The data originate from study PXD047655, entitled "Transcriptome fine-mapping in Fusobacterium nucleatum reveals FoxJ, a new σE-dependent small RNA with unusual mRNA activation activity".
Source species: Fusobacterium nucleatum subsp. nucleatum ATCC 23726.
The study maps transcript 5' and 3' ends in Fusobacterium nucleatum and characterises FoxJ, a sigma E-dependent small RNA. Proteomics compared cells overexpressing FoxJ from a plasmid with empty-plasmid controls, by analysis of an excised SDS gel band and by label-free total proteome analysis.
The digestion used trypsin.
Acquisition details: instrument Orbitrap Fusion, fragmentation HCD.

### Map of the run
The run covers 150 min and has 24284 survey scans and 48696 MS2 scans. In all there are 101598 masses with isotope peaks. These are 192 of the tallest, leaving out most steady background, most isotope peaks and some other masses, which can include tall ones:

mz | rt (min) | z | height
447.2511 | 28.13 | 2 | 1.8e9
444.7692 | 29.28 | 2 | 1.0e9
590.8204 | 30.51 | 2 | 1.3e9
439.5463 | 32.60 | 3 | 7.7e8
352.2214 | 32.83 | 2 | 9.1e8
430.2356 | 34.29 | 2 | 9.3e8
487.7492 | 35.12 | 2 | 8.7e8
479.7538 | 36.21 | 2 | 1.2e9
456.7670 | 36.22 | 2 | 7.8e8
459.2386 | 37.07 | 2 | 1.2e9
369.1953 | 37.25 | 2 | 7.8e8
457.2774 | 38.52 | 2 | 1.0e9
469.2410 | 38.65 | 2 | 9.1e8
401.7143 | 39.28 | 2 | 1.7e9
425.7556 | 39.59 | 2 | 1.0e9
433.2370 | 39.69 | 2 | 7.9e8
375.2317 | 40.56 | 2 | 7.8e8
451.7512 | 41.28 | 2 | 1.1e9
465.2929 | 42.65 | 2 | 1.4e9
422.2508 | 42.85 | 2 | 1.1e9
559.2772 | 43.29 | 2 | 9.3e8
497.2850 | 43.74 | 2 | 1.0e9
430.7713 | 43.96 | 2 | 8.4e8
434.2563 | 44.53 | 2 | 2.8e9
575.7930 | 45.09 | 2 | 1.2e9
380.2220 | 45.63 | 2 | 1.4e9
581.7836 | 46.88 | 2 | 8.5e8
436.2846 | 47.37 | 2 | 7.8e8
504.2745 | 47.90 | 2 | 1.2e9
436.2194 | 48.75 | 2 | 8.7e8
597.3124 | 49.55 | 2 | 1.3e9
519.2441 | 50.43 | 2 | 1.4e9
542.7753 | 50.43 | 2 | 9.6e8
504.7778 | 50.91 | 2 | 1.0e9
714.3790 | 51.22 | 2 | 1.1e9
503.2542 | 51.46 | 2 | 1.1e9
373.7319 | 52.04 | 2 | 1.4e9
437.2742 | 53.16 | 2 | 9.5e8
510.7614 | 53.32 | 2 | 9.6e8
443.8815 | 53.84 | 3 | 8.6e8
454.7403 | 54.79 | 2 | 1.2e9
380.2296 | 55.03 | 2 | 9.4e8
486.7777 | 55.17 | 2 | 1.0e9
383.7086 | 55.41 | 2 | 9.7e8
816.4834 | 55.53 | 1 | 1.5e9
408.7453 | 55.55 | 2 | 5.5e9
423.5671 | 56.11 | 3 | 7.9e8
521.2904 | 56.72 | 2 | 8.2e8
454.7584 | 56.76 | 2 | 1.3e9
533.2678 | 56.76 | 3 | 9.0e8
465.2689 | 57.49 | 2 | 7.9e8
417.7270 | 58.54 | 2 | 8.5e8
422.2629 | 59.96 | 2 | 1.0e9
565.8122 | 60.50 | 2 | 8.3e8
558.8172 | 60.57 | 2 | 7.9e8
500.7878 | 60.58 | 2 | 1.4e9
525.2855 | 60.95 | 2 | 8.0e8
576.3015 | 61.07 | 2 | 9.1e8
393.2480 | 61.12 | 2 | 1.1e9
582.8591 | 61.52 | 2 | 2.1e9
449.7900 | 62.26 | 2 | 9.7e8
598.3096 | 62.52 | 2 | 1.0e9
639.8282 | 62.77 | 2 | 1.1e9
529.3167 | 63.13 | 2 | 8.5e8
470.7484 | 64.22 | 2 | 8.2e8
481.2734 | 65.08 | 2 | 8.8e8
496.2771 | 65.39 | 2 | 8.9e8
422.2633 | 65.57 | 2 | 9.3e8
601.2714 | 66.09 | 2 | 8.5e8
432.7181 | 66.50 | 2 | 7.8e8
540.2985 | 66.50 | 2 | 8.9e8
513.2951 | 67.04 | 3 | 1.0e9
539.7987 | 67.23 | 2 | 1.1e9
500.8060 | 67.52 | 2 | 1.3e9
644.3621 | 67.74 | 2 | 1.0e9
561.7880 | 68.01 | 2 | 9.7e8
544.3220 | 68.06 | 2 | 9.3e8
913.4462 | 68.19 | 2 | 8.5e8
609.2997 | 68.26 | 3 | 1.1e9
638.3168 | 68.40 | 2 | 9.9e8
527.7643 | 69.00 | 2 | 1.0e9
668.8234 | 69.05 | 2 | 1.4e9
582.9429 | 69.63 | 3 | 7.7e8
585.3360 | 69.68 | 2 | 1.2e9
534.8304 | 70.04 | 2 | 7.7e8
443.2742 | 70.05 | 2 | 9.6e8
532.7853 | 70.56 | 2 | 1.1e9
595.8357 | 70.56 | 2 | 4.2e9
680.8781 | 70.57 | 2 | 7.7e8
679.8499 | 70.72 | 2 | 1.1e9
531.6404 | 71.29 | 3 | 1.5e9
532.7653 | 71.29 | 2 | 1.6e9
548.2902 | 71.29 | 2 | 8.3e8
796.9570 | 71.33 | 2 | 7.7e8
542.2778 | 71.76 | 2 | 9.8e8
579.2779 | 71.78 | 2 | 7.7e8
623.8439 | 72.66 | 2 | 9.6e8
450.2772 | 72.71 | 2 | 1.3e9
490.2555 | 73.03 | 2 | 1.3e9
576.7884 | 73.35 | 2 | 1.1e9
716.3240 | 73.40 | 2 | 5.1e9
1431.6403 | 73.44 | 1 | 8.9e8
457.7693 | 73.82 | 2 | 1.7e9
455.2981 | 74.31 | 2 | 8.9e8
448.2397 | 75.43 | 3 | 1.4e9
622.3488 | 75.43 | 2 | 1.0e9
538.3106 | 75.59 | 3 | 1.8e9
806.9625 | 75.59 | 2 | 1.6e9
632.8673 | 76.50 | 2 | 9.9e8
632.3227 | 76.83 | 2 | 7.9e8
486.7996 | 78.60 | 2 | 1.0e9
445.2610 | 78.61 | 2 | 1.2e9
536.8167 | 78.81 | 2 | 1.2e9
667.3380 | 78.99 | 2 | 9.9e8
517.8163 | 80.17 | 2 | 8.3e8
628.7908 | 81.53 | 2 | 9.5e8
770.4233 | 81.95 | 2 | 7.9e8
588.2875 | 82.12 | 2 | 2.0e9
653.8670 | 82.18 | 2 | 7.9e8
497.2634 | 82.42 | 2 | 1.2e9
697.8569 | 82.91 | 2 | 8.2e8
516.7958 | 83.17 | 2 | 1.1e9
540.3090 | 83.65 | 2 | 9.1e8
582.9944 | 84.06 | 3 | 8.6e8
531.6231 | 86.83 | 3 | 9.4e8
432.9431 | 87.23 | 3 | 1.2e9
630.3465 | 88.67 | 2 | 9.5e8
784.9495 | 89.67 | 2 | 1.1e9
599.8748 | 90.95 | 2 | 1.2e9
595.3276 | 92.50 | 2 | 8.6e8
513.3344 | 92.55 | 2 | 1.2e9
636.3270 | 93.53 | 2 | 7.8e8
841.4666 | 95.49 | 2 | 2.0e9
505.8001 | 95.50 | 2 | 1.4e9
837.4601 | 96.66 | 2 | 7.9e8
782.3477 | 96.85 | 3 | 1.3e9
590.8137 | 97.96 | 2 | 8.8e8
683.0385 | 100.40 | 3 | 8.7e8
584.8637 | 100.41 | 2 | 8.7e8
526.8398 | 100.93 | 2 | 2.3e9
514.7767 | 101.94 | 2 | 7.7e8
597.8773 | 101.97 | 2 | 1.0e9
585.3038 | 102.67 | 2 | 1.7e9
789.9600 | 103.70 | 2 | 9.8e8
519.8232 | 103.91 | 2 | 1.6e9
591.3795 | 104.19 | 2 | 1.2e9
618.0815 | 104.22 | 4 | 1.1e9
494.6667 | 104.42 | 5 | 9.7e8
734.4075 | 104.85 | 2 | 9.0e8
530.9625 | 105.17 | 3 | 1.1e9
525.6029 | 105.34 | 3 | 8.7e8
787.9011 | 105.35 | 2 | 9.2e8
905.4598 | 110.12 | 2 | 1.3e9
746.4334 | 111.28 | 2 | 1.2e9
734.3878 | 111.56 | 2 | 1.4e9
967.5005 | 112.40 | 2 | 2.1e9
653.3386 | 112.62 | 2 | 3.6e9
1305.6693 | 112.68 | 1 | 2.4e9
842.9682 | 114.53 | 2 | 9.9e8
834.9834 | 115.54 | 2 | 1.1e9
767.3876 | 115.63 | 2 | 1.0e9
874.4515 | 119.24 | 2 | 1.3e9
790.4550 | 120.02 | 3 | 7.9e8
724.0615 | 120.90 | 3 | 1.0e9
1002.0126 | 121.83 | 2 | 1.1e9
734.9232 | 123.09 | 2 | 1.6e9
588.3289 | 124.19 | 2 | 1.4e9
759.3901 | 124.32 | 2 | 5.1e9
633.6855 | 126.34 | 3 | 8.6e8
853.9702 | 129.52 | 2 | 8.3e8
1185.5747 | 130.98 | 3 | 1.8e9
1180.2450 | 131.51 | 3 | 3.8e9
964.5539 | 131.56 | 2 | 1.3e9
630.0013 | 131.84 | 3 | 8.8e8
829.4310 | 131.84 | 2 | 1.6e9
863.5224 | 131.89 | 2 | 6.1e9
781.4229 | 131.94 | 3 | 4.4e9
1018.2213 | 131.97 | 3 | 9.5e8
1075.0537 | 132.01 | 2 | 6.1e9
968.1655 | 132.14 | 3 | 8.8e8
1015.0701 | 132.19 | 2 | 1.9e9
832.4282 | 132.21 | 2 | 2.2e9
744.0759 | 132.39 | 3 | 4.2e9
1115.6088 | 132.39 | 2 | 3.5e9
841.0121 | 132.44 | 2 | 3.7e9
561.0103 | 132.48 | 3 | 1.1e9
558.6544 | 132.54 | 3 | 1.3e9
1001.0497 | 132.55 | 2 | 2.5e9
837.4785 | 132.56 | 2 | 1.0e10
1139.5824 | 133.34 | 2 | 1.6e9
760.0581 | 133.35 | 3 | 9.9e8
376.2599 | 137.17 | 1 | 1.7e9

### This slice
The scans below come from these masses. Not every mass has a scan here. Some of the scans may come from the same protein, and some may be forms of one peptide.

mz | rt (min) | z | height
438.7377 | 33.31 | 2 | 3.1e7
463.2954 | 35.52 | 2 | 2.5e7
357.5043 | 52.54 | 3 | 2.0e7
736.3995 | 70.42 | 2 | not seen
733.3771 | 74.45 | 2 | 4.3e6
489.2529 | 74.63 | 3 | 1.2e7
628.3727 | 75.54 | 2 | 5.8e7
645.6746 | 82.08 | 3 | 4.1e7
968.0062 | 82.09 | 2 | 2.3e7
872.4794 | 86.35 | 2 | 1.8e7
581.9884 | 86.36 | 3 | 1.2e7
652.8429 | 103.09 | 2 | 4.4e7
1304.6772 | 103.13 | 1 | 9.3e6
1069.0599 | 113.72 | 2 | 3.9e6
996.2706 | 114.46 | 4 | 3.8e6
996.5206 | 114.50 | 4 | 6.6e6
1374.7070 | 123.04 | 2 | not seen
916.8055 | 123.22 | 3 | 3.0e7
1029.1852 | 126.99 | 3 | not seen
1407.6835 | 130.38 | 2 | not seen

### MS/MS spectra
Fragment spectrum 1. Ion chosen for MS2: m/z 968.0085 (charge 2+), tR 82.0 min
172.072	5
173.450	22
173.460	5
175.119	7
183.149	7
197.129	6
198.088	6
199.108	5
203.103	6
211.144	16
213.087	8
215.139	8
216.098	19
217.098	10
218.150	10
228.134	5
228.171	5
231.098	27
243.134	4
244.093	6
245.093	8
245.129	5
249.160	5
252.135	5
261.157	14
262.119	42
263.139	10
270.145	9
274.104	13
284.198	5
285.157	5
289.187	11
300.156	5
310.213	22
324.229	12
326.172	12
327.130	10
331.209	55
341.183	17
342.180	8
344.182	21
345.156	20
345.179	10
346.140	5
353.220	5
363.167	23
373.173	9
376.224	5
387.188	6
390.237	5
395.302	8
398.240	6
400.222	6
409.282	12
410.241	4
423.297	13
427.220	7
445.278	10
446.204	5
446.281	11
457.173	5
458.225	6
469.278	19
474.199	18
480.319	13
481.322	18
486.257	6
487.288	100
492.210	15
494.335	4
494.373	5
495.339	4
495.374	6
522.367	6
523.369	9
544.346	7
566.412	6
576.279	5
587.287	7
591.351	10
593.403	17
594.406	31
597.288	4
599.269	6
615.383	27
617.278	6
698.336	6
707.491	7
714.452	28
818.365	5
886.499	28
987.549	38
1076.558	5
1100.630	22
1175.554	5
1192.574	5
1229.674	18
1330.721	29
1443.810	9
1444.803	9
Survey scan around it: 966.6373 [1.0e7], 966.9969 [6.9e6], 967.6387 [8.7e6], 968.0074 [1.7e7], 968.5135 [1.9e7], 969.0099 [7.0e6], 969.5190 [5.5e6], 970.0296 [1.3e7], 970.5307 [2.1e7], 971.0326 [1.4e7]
Peptide candidates:
1) FNTELTELTGDVKPTAAK - very strong, 99%
Protein: Putative alkyl hydroperoxide reductase F subunit (trxB, D5RDF1)
Fragment ions:
218.150: y2
289.187: y3
390.237: y4
487.288: y5
615.383: y6
714.452: y7
886.499: y9
987.549: y10
1100.630: y11
1229.674: y12
1330.721: y13
1443.810: y14
262.119: b2
363.167: b3
492.210: b4
469.278: y5-H2O
245.093: b2-NH3
345.156: b3-H2O
346.140: b3-NH3
474.199: b4-H2O
587.287: b5-H2O
818.365: b7-NH3
252.135: internal-PTA-H2O
270.145: internal-PTA
274.104: internal-TGD
326.172: internal-TEL-H2O
341.183: internal-PTAA
344.182: internal-TEL
373.173: internal-TGDV
387.188: internal-LTGD
398.240: internal-KPTA
400.222: internal-GDVK
458.225: internal-NTEL
1444.803: y14 iso1

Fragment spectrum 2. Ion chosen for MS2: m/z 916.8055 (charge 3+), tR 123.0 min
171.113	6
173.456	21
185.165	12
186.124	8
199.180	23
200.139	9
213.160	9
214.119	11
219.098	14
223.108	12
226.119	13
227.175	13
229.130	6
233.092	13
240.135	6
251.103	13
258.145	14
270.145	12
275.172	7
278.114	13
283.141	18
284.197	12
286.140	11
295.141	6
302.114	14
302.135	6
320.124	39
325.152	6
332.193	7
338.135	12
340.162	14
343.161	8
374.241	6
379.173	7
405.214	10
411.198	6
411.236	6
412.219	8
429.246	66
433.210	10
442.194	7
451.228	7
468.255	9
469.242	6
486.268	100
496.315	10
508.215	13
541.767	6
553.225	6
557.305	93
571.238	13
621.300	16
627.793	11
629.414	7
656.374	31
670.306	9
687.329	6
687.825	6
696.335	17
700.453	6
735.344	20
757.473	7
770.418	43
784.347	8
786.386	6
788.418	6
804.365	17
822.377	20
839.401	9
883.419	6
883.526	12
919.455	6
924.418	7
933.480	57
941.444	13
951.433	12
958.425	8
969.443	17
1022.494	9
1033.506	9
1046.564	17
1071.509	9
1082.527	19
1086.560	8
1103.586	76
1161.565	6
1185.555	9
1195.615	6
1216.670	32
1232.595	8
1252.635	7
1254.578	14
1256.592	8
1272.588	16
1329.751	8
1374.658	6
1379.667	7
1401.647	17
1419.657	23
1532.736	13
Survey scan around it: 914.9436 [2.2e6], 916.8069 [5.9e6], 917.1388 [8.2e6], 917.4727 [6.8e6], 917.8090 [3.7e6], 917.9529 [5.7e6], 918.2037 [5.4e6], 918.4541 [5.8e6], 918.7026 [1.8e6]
Peptide candidates:
1) YSSLPSGHELNSFILGLYNVAGPGQK - very strong, 99%
Protein: Putative alkyl hydroperoxide reductase F subunit (trxB, D5RDF1)
Fragment ions:
275.172: y2
332.193: y3
429.246: y4
486.268: y5
557.305: y6
656.374: y7
770.418: y8
933.480: y9
1046.564: y10
1103.586: y11
1216.670: y12
1329.751: y13
251.103: b2
338.135: b3
958.425: b9
1071.509: b10
1185.555: b11
1272.588: b12
1419.657: b13
1532.736: b14
258.145: y2-NH3
411.236: y4-H2O
412.219: y4-NH3
469.242: y5-NH3
1086.560: y11-NH3
233.092: b2-H2O
320.124: b3-H2O
433.210: b4-H2O
1254.578: b12-H2O
627.793: b12-H2O(2+)
1401.647: b13-H2O
223.108: a2
171.113: internal-LG
186.124: internal-NV-CO
199.180: internal-IL-CO
214.119: internal-NV
226.119: internal-AGP
227.175: internal-IL
278.114: internal-YN
283.141: internal-PGQ
284.197: internal-ILG
340.162: internal-GPGQ
379.173: internal-PSGH
508.215: internal-PSGHE
621.300: internal-PSGHEL

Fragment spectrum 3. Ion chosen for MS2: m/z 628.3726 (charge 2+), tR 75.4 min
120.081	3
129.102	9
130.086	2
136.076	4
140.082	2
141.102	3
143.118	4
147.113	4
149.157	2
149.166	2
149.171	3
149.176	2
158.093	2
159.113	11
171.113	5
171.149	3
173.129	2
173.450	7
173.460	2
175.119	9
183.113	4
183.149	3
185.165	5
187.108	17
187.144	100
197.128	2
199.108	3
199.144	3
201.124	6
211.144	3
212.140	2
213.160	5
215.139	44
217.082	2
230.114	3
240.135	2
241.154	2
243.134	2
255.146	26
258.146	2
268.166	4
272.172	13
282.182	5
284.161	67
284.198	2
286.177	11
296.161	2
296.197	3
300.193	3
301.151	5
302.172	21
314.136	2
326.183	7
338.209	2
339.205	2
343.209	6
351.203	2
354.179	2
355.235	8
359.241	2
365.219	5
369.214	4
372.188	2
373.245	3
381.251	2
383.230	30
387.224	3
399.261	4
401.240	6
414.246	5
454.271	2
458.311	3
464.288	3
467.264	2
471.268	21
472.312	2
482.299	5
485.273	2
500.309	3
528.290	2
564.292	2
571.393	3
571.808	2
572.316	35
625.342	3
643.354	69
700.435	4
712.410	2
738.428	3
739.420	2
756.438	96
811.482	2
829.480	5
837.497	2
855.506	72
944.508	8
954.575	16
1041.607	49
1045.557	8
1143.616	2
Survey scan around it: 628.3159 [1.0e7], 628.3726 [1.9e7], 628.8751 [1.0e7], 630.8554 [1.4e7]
Peptide candidates:
1) TLSVVIATGAAPR - very strong, 99%
Protein: Putative alkyl hydroperoxide reductase F subunit (trxB, D5RDF1)
Fragment ions:
175.119: y1
272.172: y2
343.209: y3
414.246: y4
471.268: y5
572.316: y6
643.354: y7
756.438: y8
855.506: y9
954.575: y10
1041.607: y11
215.139: b2
302.172: b3
401.240: b4
500.309: b5
158.093: y1-NH3
255.146: y2-NH3
326.183: y3-NH3
625.342: y7-H2O
738.428: y8-H2O
837.497: y9-H2O
197.128: b2-H2O
284.161: b3-H2O
383.230: b4-H2O
482.299: b5-H2O
187.144: a2
373.245: a4
472.312: a5
159.113: internal-SV-CO
171.149: internal-VV-CO
173.129: internal-LS-CO
183.113: internal-LS-H2O
185.165: internal-VI-CO
187.108: internal-SV
199.144: internal-VV
201.124: internal-LS
213.160: internal-VI
230.114: internal-ATG
240.135: internal-AAP
268.166: internal-SVV-H2O
282.182: internal-LSV-H2O
284.198: internal-VIA
286.177: internal-SVV
300.193: internal-LSV
301.151: internal-ATGA
399.261: internal-LSVV

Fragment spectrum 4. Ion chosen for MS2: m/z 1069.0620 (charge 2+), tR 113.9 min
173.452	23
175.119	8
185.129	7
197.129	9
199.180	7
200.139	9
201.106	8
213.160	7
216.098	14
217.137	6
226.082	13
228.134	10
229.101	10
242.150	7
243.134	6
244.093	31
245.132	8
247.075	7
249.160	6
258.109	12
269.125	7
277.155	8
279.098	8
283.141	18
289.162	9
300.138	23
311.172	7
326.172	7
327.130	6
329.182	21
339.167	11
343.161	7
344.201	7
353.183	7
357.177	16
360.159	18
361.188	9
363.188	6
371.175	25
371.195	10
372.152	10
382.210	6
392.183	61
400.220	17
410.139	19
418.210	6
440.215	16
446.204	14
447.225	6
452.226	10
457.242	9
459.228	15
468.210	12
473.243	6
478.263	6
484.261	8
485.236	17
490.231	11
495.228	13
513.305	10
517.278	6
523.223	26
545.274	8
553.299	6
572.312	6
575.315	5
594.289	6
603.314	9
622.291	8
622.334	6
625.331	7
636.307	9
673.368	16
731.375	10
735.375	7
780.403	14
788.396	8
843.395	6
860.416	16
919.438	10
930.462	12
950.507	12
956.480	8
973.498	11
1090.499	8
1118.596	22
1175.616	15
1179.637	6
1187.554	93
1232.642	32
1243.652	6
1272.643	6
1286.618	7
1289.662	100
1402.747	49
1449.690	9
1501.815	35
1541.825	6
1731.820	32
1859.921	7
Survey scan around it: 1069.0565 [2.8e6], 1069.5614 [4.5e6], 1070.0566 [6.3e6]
Peptide candidates:
1) IYDMIVIGGGPAGLSAGIYGGR - very strong, 99%
Protein: Putative alkyl hydroperoxide reductase F subunit (trxB, D5RDF1)
Fragment ions:
175.119: y1
289.162: y3
452.226: y4
622.334: y6
780.403: y8
950.507: y10
1118.596: y12
1175.616: y13
1232.642: y14
1289.662: y15
1402.747: y16
1501.815: y17
277.155: b2
392.183: b3
523.223: b4
636.307: b5
735.375: b6
1272.643: y15-NH3
249.160: a2
495.228: a4
216.098: internal-SAG
228.134: internal-IGG
242.150: internal-AGL
269.125: internal-GGGP
283.141: internal-GGPA
329.182: internal-AGLS
344.201: internal-MIV
360.159: internal-DMI
410.139: internal-YDM
459.228: internal-DMIV

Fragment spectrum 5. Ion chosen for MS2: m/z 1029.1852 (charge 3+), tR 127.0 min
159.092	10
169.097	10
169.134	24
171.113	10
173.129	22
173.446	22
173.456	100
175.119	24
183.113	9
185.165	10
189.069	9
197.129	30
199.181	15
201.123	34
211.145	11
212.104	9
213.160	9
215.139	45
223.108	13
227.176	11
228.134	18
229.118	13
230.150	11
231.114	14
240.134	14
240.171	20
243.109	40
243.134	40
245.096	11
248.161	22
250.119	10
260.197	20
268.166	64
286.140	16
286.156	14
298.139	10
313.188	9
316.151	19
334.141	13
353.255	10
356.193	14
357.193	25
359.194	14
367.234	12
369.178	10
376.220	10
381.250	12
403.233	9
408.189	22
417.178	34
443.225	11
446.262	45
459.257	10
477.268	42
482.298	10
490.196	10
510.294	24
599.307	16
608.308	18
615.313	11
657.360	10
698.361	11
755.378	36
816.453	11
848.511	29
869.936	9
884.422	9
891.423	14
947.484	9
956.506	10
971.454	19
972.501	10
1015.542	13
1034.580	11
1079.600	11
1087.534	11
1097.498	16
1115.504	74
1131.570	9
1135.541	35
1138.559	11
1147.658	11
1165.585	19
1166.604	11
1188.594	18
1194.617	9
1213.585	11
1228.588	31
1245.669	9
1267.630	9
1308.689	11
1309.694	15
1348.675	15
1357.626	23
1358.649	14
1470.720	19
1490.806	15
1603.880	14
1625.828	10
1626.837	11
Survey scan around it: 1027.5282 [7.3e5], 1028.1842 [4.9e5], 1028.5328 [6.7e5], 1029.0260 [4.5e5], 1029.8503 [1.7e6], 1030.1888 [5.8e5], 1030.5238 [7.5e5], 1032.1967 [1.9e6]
Peptide candidates:
1) GGQISLTSEVVNYPGILEISGSEFMTQTK - very strong, 99%
Protein: Putative alkyl hydroperoxide reductase F subunit (trxB, D5RDF1)
Fragment ions:
248.161: y2
376.220: y3
477.268: y4
608.308: y5
755.378: y6
884.422: y7
971.454: y8
1115.504: y10
1228.588: y11
1357.626: y12
1470.720: y13
243.109: b3
356.193: b4
443.225: b5
657.360: b7
972.501: b10
1348.675: b13
230.150: y2-H2O
359.194: y3-NH3
459.257: y4-H2O
1097.498: y10-H2O
268.166: internal-PGI
298.139: internal-SEV-H2O
313.188: internal-VVN
316.151: internal-SEV
381.250: internal-PGIL
510.294: internal-PGILE
Apparently also in the isolation window: VWAVIEDVIADHPVLLNR, charge 2, m/z 1030.07; its peaks: y1 175.119, b2 286.156, b3 357.193, y7 848.511, y9 1034.580, y10 1147.658, y13 1490.806, y14 1603.880

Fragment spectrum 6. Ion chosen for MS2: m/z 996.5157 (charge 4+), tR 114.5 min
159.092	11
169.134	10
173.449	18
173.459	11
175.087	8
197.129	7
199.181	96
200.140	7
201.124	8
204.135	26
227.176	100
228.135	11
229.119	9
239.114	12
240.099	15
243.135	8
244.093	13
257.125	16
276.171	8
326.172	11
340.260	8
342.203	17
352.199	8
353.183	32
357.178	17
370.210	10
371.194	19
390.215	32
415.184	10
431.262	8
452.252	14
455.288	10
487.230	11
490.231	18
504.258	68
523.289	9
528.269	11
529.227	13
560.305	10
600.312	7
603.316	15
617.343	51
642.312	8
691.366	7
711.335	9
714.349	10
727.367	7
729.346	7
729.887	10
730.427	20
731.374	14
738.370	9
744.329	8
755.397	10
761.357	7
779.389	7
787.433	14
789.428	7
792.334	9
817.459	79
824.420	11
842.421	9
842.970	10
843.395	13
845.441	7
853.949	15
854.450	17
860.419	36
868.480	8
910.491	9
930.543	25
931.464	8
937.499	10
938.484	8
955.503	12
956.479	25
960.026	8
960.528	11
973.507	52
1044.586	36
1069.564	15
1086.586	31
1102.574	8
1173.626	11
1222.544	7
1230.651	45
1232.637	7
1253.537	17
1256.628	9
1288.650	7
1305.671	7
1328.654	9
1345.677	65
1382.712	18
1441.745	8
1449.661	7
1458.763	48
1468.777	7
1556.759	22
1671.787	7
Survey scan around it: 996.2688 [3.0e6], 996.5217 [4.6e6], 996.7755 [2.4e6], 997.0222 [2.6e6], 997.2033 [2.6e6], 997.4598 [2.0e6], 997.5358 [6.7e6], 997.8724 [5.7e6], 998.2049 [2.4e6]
Peptide candidates:
1) QQLVAVVDRFEN(deam)PVEIVVFKDPNNEESVNIENAVK - moderate, 80%
Protein: Putative alkyl hydroperoxide reductase F subunit (trxB, D5RDF1), if the peptide is right
Fragment ions:
431.262: y4
560.305: y5
787.433: y7
1102.574: y10
1556.759: y14
1671.787: y15
257.125: b2
370.210: b3
239.114: b2-H2O
240.099: b2-NH3
352.199: b3-H2O
353.183: b3-NH3
452.252: b4-NH3
523.289: b5-NH3
1382.712: b12-H2O

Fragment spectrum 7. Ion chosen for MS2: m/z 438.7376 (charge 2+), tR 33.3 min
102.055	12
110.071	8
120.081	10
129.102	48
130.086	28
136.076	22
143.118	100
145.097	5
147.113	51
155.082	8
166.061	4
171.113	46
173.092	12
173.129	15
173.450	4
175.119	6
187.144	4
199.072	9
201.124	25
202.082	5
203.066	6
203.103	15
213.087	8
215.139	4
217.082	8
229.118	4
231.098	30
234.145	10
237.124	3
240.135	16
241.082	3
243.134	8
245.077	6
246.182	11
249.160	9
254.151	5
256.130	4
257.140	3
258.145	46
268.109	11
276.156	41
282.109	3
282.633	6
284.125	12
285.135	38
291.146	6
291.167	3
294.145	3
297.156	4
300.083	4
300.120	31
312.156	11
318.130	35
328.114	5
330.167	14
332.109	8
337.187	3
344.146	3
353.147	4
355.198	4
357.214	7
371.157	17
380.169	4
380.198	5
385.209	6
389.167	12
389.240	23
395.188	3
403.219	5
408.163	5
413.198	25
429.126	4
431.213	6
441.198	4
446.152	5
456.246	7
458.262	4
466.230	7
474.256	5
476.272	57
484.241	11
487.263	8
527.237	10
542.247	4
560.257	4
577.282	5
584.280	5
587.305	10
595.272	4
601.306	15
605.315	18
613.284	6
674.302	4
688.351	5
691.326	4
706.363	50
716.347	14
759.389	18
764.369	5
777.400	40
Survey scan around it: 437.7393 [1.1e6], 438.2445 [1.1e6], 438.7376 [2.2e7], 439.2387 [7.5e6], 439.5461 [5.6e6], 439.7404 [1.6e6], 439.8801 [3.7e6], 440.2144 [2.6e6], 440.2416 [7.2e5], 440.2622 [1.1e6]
Peptide candidates:
1) VATESLEK - very strong, 99%
Protein: Putative alkyl hydroperoxide reductase F subunit (trxB, D5RDF1)
Fragment ions:
147.113: y1
276.156: y2
389.240: y3
476.272: y4
605.315: y5
706.363: y6
777.400: y7
171.113: b2
129.102: y1-H2O
130.086: y1-NH3
258.145: y2-H2O
458.262: y4-H2O
587.305: y5-H2O
688.351: y6-H2O
759.389: y7-H2O
380.198: y7-H2O(2+)
254.151: b3-H2O
143.118: a2
145.097: internal-AT-CO
155.082: internal-AT-H2O
173.092: internal-AT
173.129: internal-SL-CO
199.072: internal-ES-H2O
201.124: internal-SL
203.103: internal-TE-CO
213.087: internal-TE-H2O
215.139: internal-LE-CO
217.082: internal-ES
231.098: internal-TE
243.134: internal-LE
300.120: internal-TES-H2O
312.156: internal-ESL-H2O
318.130: internal-TES
330.167: internal-ESL
389.167: internal-ATES
431.213: internal-TESL
102.055: Imm-E

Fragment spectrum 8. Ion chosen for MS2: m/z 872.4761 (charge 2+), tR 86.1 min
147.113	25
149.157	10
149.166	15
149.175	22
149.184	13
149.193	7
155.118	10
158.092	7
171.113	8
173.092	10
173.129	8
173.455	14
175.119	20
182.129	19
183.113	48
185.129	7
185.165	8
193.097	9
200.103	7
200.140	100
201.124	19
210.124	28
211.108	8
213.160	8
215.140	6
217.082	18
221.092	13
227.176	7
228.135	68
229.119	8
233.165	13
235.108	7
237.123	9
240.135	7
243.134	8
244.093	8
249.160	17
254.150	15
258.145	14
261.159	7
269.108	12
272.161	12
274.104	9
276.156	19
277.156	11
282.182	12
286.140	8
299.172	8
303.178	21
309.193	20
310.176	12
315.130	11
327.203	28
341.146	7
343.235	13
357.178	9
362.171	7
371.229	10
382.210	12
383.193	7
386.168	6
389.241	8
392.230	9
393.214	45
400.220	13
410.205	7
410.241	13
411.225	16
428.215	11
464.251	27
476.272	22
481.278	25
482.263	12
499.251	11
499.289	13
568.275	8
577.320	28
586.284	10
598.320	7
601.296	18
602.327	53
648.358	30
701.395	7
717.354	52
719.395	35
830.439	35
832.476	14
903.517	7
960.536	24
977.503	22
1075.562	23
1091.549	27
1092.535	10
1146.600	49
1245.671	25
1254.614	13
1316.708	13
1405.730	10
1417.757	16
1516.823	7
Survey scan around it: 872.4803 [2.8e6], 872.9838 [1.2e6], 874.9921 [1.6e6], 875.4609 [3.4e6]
Peptide candidates:
1) QVVTAVADGAIAATSIEK - very strong, 99%
Protein: Putative alkyl hydroperoxide reductase F subunit (trxB, D5RDF1)
Fragment ions:
147.113: y1
276.156: y2
389.241: y3
476.272: y4
577.320: y5
648.358: y6
719.395: y7
832.476: y8
903.517: y9
960.536: y10
1075.562: y11
1146.600: y12
1245.671: y13
1316.708: y14
1417.757: y15
1516.823: y16
228.135: b2
327.203: b3
499.289: b5
258.145: y2-H2O
371.229: y3-H2O
210.124: b2-H2O
211.108: b2-NH3
309.193: b3-H2O
310.176: b3-NH3
410.241: b4-H2O
411.225: b4-NH3
481.278: b5-H2O
482.263: b5-NH3
200.140: a2
171.113: internal-AV
173.092: internal-TA
173.129: internal-VT-CO
183.113: internal-VT-H2O
185.129: internal-AI
201.124: internal-VT
215.140: internal-IE-CO
243.134: internal-IE
244.093: internal-ADG
254.150: internal-VTA-H2O
272.161: internal-VTA
286.140: internal-VAD
315.130: internal-ADGA
357.178: internal-AVAD

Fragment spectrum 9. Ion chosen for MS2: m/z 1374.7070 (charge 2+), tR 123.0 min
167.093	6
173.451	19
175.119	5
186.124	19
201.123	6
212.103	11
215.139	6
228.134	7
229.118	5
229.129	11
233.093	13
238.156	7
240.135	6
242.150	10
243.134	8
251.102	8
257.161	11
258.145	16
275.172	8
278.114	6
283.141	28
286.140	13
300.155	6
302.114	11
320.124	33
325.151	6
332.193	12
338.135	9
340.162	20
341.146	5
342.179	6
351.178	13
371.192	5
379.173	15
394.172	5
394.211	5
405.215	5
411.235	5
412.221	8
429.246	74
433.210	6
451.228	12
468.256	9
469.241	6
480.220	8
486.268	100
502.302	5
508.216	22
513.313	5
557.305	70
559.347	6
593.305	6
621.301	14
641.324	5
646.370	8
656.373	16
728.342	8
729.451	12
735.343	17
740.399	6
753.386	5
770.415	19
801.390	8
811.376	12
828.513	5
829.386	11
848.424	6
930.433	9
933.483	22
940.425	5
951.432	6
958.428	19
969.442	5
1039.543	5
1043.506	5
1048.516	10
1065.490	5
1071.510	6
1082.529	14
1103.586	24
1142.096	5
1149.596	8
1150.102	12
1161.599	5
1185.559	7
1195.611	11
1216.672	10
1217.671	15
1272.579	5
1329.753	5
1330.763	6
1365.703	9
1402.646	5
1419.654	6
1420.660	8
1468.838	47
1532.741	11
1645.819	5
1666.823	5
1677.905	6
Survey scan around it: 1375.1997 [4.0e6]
Same neutral mass as scan 2, at another charge and at about the same time. Shared peaks include that scan's y5, y6, y7, y8, y9, y11, y12 and y13.
Peptide candidates:
1) YSSLPSGHELNSFILGLYNVAGPGQK - very strong, 99%
Protein: Putative alkyl hydroperoxide reductase F subunit (trxB, D5RDF1)
Fragment ions:
275.172: y2
332.193: y3
429.246: y4
486.268: y5
557.305: y6
656.373: y7
770.415: y8
933.483: y9
1103.586: y11
1216.672: y12
1329.753: y13
1677.905: y16
1149.596: y22(2+)
251.102: b2
338.135: b3
829.386: b8
958.428: b9
1071.510: b10
1185.559: b11
1272.579: b12
1419.654: b13
1532.741: b14
1645.819: b15
257.161: y2-H2O
258.145: y2-NH3
411.235: y4-H2O
412.221: y4-NH3
469.241: y5-NH3
753.386: y8-NH3
233.093: b2-H2O
320.124: b3-H2O
433.210: b4-H2O
811.376: b8-H2O
940.425: b9-H2O
801.390: a8
930.433: a9
1365.703: p-H2O(2+)
201.123: internal-SL
212.103: internal-GPG
215.139: internal-EL-CO
228.134: internal-LN
243.134: internal-EL
278.114: internal-YN
283.141: internal-PGQ
340.162: internal-GPGQ
342.179: internal-NVAG
379.173: internal-PSGH
508.216: internal-PSGHE
621.301: internal-PSGHEL
1150.102: y22(2+) iso1
1330.763: y13 iso1
1420.660: b13 iso1

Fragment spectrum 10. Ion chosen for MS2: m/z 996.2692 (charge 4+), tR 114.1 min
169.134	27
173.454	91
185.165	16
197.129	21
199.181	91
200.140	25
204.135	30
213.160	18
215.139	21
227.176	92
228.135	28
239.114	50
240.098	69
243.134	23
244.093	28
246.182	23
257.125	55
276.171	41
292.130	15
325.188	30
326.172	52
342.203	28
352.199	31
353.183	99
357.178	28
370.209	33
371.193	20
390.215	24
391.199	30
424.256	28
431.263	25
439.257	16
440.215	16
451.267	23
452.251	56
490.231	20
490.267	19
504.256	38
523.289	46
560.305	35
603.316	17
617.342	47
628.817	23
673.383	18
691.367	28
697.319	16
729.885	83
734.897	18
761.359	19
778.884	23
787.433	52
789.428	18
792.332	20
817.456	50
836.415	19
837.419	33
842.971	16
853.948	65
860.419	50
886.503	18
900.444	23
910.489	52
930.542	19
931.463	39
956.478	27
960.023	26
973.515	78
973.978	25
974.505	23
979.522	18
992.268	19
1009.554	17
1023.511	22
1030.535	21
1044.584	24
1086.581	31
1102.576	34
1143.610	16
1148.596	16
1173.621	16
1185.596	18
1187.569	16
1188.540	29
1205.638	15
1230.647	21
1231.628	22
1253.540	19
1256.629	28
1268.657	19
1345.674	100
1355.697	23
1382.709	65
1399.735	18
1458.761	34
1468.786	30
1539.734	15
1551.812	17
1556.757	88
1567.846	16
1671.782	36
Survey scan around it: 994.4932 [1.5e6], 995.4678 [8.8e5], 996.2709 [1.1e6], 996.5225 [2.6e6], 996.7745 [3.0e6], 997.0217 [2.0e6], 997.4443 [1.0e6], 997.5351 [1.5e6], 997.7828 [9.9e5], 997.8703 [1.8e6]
Peptide candidates:
1) QQLVAVVDRFENPVEIVVFKDPNNEESVNIENAVK - very strong, 99%
Protein: Putative alkyl hydroperoxide reductase F subunit (trxB, D5RDF1)
Fragment ions:
246.182: y2
431.263: y4
560.305: y5
673.383: y6
787.433: y7
886.503: y8
1102.576: y10
1231.628: y11
1345.674: y12
1556.757: y14
778.884: y14(2+)
1671.782: y15
900.444: y16(2+)
973.978: y17(2+)
1023.511: y18(2+)
257.125: b2
370.209: b3
1399.735: b12
1539.734: y14-NH3
1185.596: y21-NH3(2+)
239.114: b2-H2O
240.098: b2-NH3
352.199: b3-H2O
353.183: b3-NH3
451.267: b4-H2O
452.251: b4-NH3
523.289: b5-NH3
1268.657: b11-NH3
1382.709: b12-NH3
691.367: b12-H2O(2+)
789.428: b14-H2O(2+)
853.948: b15-H2O(2+)
910.489: b16-H2O(2+)
960.023: b17-H2O(2+)
1009.554: b18-H2O(2+)
169.134: internal-PV-CO
185.165: internal-LV-CO
197.129: internal-PV
200.140: internal-NI-CO
213.160: internal-LV
215.139: internal-EI-CO
228.135: internal-NI
243.134: internal-EI
244.093: internal-EN
276.171: internal-FK
326.172: internal-PVE
342.203: internal-VEI
357.178: internal-NIE
391.199: internal-FKD
439.257: internal-PVEI
440.215: internal-ENPV
490.267: internal-VFKD

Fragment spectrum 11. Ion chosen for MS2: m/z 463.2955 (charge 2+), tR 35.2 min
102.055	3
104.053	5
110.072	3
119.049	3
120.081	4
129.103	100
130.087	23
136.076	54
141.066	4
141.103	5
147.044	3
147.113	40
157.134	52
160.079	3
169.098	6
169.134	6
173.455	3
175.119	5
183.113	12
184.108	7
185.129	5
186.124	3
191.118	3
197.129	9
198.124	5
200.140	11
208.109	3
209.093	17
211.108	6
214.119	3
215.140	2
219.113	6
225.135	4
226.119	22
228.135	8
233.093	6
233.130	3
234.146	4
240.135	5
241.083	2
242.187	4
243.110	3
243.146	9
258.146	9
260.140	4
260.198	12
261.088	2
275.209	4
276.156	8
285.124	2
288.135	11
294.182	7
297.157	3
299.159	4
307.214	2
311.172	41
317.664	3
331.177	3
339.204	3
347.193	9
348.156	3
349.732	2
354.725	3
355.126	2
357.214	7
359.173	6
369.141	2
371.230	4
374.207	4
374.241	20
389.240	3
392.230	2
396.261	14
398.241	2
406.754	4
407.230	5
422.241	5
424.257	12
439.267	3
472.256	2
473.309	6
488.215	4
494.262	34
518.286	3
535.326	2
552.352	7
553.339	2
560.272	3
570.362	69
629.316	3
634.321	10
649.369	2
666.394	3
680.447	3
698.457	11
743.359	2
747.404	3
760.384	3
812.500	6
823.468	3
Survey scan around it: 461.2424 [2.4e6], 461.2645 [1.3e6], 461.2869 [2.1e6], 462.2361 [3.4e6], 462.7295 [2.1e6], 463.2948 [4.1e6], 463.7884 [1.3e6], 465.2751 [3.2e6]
Peptide candidates:
1) INKPVNIK - very strong, 99%
Protein: Putative alkyl hydroperoxide reductase F subunit (trxB, D5RDF1)
Fragment ions:
147.113: y1
260.198: y2
374.241: y3
473.309: y4
570.362: y5
698.457: y6
349.732: y6(2+)
812.500: y7
406.754: y7(2+)
228.135: b2
552.352: b5
666.394: b6
129.103: y1-H2O
130.087: y1-NH3
242.187: y2-H2O
357.214: y3-NH3
553.339: y5-NH3
398.241: y7-NH3(2+)
211.108: b2-NH3
339.204: b3-NH3
535.326: b5-NH3
649.369: b6-NH3
200.140: a2
311.172: internal-PVN
424.257: internal-PVNI
439.267: internal-NKPV

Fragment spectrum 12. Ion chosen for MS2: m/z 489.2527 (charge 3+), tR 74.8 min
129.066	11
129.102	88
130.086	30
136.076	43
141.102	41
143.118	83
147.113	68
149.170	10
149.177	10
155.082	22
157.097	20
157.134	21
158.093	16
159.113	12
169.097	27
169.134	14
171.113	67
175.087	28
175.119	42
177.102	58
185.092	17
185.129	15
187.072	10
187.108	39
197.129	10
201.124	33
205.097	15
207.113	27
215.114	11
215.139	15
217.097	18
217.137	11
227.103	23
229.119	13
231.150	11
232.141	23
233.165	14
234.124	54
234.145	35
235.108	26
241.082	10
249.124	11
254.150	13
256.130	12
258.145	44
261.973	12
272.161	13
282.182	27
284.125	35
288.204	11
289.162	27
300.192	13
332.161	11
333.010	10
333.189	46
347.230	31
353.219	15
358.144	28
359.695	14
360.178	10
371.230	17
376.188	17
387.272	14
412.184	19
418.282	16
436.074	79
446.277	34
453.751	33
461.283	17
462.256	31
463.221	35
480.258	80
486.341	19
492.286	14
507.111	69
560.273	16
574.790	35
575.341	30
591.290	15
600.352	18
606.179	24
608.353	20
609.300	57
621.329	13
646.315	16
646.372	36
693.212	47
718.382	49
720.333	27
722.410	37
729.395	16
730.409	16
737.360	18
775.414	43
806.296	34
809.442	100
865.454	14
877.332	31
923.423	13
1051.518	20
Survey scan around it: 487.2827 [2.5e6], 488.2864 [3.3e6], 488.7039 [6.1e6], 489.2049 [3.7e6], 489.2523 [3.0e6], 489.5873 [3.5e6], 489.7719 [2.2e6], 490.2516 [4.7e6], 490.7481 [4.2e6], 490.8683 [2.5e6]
Peptide candidates:
1) KLGFPGEQEFTGR - very strong, 99%
Protein: Putative alkyl hydroperoxide reductase F subunit (trxB, D5RDF1)
Fragment ions:
175.119: y1
232.141: y2
333.189: y3
480.258: y4
609.300: y5
737.360: y6
923.423: y8
446.277: b4
600.352: b6
729.395: b7
646.315: b12(2+)
158.093: y1-NH3
215.114: y2-NH3
591.290: y5-H2O
720.333: y6-NH3
360.178: y6-H2O(2+)
282.182: b3-NH3
141.102: b3-H2O(2+)
418.282: a4

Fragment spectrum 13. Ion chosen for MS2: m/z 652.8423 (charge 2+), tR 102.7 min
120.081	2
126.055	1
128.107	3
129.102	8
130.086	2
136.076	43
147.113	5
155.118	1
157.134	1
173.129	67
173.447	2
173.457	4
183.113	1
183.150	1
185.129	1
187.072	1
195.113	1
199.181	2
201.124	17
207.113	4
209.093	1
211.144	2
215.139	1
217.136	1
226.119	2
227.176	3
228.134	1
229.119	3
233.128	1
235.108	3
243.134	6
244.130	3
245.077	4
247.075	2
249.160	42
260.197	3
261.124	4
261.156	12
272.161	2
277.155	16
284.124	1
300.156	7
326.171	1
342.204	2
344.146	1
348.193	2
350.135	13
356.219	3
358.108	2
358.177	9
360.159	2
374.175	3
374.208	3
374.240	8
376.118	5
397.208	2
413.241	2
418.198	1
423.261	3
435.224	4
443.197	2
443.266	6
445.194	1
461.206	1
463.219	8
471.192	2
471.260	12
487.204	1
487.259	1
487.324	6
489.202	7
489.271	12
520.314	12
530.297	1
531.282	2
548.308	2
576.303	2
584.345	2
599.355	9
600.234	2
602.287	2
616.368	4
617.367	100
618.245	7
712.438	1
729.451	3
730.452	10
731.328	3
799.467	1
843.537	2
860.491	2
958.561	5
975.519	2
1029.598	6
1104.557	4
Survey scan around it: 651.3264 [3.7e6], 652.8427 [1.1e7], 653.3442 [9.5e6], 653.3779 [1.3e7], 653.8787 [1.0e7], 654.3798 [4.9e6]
Peptide candidates:
1) TVEDMLEIINK - very strong, 99%
Protein: Putative alkyl hydroperoxide reductase F subunit (trxB, D5RDF1)
Fragment ions:
147.113: y1
261.156: y2
374.240: y3
487.324: y4
616.368: y5
729.451: y6
860.491: y7
975.519: y8
1104.557: y9
201.124: b2
445.194: b4
129.102: y1-H2O
130.086: y1-NH3
244.130: y2-NH3
183.113: b2-H2O
173.129: a2
344.146: internal-VED
356.219: internal-LEI
358.108: internal-EDM-H2O
360.159: internal-DML
374.175: internal-MLE
376.118: internal-EDM
487.259: internal-MLEI
489.202: internal-EDML
Apparently also in the isolation window: IYADIIPPYLK, charge 2, m/z 653.38; its peaks: y2 260.197, b2 277.155, b3 348.193, y3 423.261, b4 463.219, y4 520.314, b5 576.303, y5 617.367, y6 730.452, y7 843.537, y8 958.561, y9 1029.598

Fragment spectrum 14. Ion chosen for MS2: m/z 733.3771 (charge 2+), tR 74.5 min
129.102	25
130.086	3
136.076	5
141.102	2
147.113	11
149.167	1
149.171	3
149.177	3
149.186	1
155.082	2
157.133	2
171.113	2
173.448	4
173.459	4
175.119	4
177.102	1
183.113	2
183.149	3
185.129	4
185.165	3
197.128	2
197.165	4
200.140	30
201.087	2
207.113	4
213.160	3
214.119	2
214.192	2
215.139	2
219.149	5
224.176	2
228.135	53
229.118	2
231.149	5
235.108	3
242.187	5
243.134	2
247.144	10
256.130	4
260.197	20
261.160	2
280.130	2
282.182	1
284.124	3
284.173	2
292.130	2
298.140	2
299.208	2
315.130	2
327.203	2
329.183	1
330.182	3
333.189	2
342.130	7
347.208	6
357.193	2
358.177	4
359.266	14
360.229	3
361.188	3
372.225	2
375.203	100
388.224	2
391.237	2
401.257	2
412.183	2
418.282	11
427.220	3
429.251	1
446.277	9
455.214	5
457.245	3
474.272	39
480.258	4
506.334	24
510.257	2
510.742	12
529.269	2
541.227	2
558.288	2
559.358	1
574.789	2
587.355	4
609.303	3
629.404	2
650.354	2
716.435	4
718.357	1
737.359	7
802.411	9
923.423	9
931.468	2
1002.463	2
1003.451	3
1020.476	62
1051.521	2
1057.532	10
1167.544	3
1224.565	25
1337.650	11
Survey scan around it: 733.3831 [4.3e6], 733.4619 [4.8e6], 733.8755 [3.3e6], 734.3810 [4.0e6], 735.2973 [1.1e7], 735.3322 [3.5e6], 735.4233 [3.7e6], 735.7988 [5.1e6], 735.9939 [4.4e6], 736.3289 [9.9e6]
Same neutral mass as scan 12, at another charge and at about the same time. Recurring here: scan 12's b4, y1, y3, y4, y5, y6 and y8.
Peptide candidates:
1) KLGFPGEQEFTGR - very strong, 99%
Protein: Putative alkyl hydroperoxide reductase F subunit (trxB, D5RDF1)
Fragment ions:
175.119: y1
333.189: y3
480.258: y4
609.303: y5
737.359: y6
923.423: y8
1020.476: y9
510.742: y9(2+)
1167.544: y10
1224.565: y11
1337.650: y12
242.187: b2
299.208: b3
446.277: b4
1002.463: y9-H2O
1003.451: y9-NH3
224.176: b2-H2O
282.182: b3-NH3
429.251: b4-NH3
214.192: a2
418.282: a4
284.124: internal-PGE
315.130: internal-GEQ
412.183: internal-PGEQ
541.227: internal-PGEQE

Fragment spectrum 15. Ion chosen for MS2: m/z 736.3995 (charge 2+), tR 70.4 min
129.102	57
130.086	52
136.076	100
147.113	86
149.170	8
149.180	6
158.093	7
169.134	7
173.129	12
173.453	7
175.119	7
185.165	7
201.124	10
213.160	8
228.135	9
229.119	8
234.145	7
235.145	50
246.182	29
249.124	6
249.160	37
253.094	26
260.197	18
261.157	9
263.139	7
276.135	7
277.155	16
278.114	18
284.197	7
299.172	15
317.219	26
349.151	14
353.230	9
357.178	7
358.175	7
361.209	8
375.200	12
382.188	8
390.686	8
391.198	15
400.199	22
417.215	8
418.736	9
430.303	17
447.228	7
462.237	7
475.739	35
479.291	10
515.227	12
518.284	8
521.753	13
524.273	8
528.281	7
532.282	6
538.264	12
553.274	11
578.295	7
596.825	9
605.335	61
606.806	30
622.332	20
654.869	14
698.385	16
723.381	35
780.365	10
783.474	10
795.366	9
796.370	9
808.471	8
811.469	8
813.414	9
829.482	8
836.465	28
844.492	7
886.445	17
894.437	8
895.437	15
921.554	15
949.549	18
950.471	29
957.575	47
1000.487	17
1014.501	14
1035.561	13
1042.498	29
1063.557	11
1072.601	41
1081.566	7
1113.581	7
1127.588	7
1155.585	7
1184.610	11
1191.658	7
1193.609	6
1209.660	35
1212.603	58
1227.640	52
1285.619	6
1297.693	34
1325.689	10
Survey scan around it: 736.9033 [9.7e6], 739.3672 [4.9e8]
Peptide candidates:
1) YVHDLREELGIK - very strong, 99%
Protein: Putative alkyl hydroperoxide reductase F subunit (trxB, D5RDF1)
Fragment ions:
147.113: y1
260.197: y2
317.219: y3
430.303: y4
844.492: y7
957.575: y8
479.291: y8(2+)
1072.601: y9
1209.660: y10
605.335: y10(2+)
654.869: y11(2+)
263.139: b2
400.199: b3
515.227: b4
1042.498: b8
521.753: b8(2+)
1155.585: b9
578.295: b9(2+)
1212.603: b10
606.806: b10(2+)
1325.689: b11
129.102: y1-H2O
130.086: y1-NH3
1191.658: y10-H2O
596.825: y10-NH3(2+)
382.188: b3-H2O
895.437: b7-H2O
235.145: a2
1014.501: a8
1127.588: a9
1184.610: a10
1297.693: a11
201.124: internal-DL-CO
229.119: internal-DL
253.094: internal-HD
284.197: internal-LGI
528.281: internal-LREE
136.076: Imm-Y
Apparently also in the isolation window: IYNALVEQYNNK, charge 2, m/z 734.88; its peaks: y2 261.157, b2 277.155, y3 375.200, b3 391.198, b4 462.237, y4 538.264, y6 795.366, y7 894.437

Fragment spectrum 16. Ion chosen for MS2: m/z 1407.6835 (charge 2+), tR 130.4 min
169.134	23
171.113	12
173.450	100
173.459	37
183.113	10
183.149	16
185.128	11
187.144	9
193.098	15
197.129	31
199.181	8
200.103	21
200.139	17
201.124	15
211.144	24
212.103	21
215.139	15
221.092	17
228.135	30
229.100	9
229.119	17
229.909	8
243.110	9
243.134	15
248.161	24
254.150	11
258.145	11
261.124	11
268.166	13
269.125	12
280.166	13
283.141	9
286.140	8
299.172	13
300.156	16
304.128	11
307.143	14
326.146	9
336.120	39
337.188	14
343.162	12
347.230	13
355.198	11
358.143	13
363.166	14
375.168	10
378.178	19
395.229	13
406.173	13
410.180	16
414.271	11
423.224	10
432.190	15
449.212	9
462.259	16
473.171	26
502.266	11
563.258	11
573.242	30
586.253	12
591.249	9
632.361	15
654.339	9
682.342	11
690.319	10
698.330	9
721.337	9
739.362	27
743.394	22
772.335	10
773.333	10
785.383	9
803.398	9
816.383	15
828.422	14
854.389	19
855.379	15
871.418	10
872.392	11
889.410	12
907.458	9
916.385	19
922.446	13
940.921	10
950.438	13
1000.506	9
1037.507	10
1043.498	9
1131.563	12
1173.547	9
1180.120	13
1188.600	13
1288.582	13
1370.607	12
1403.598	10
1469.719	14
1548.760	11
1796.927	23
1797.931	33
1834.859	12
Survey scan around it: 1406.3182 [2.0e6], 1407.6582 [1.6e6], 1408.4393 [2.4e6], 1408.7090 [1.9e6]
Peptide candidates: not identified

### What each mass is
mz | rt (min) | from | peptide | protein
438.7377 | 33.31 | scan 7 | VATESLEK | trxB
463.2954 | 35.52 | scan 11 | INKPVNIK | trxB
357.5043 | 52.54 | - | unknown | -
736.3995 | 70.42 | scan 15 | YVHDLREELGIK | trxB
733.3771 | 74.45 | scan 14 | KLGFPGEQEFTGR | trxB
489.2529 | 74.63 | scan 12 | KLGFPGEQEFTGR | trxB
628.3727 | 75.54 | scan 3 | TLSVVIATGAAPR | trxB
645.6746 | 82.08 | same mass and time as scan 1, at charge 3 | FNTELTELTGDVKPTAAK | trxB
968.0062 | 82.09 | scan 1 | FNTELTELTGDVKPTAAK | trxB
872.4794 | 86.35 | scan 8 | QVVTAVADGAIAATSIEK | trxB
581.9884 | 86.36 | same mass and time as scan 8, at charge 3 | QVVTAVADGAIAATSIEK | trxB
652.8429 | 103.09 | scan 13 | TVEDMLEIINK | trxB
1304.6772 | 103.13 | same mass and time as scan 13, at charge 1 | TVEDMLEIINK | trxB
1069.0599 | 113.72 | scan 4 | IYDMIVIGGGPAGLSAGIYGGR | trxB
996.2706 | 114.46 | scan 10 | QQLVAVVDRFENPVEIVVFKDPNNEESVNIENAVK | trxB
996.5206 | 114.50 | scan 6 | QQLVAVVDRFEN(deam)PVEIVVFKDPNNEESVNIENAVK (uncertain) | trxB, if the peptide is right
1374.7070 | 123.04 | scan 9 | YSSLPSGHELNSFILGLYNVAGPGQK | trxB
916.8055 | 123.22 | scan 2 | YSSLPSGHELNSFILGLYNVAGPGQK | trxB
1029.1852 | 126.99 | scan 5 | GGQISLTSEVVNYPGILEISGSEFMTQTK | trxB
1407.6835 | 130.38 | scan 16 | unknown | -

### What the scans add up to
- Scans 1, 2, 3, 4, 5, 7, 8, 9, 10, 11, 12, 13, 14 and 15: 12 peptides of Putative alkyl hydroperoxide reductase F subunit (trxB, D5RDF1). These scans cover residues 4-25, 39-67, 103-128, 198-215, 288-317, 343-377, 426-459, 463-470 and 535-545 of its 545 residues. Scan 6 may belong here too.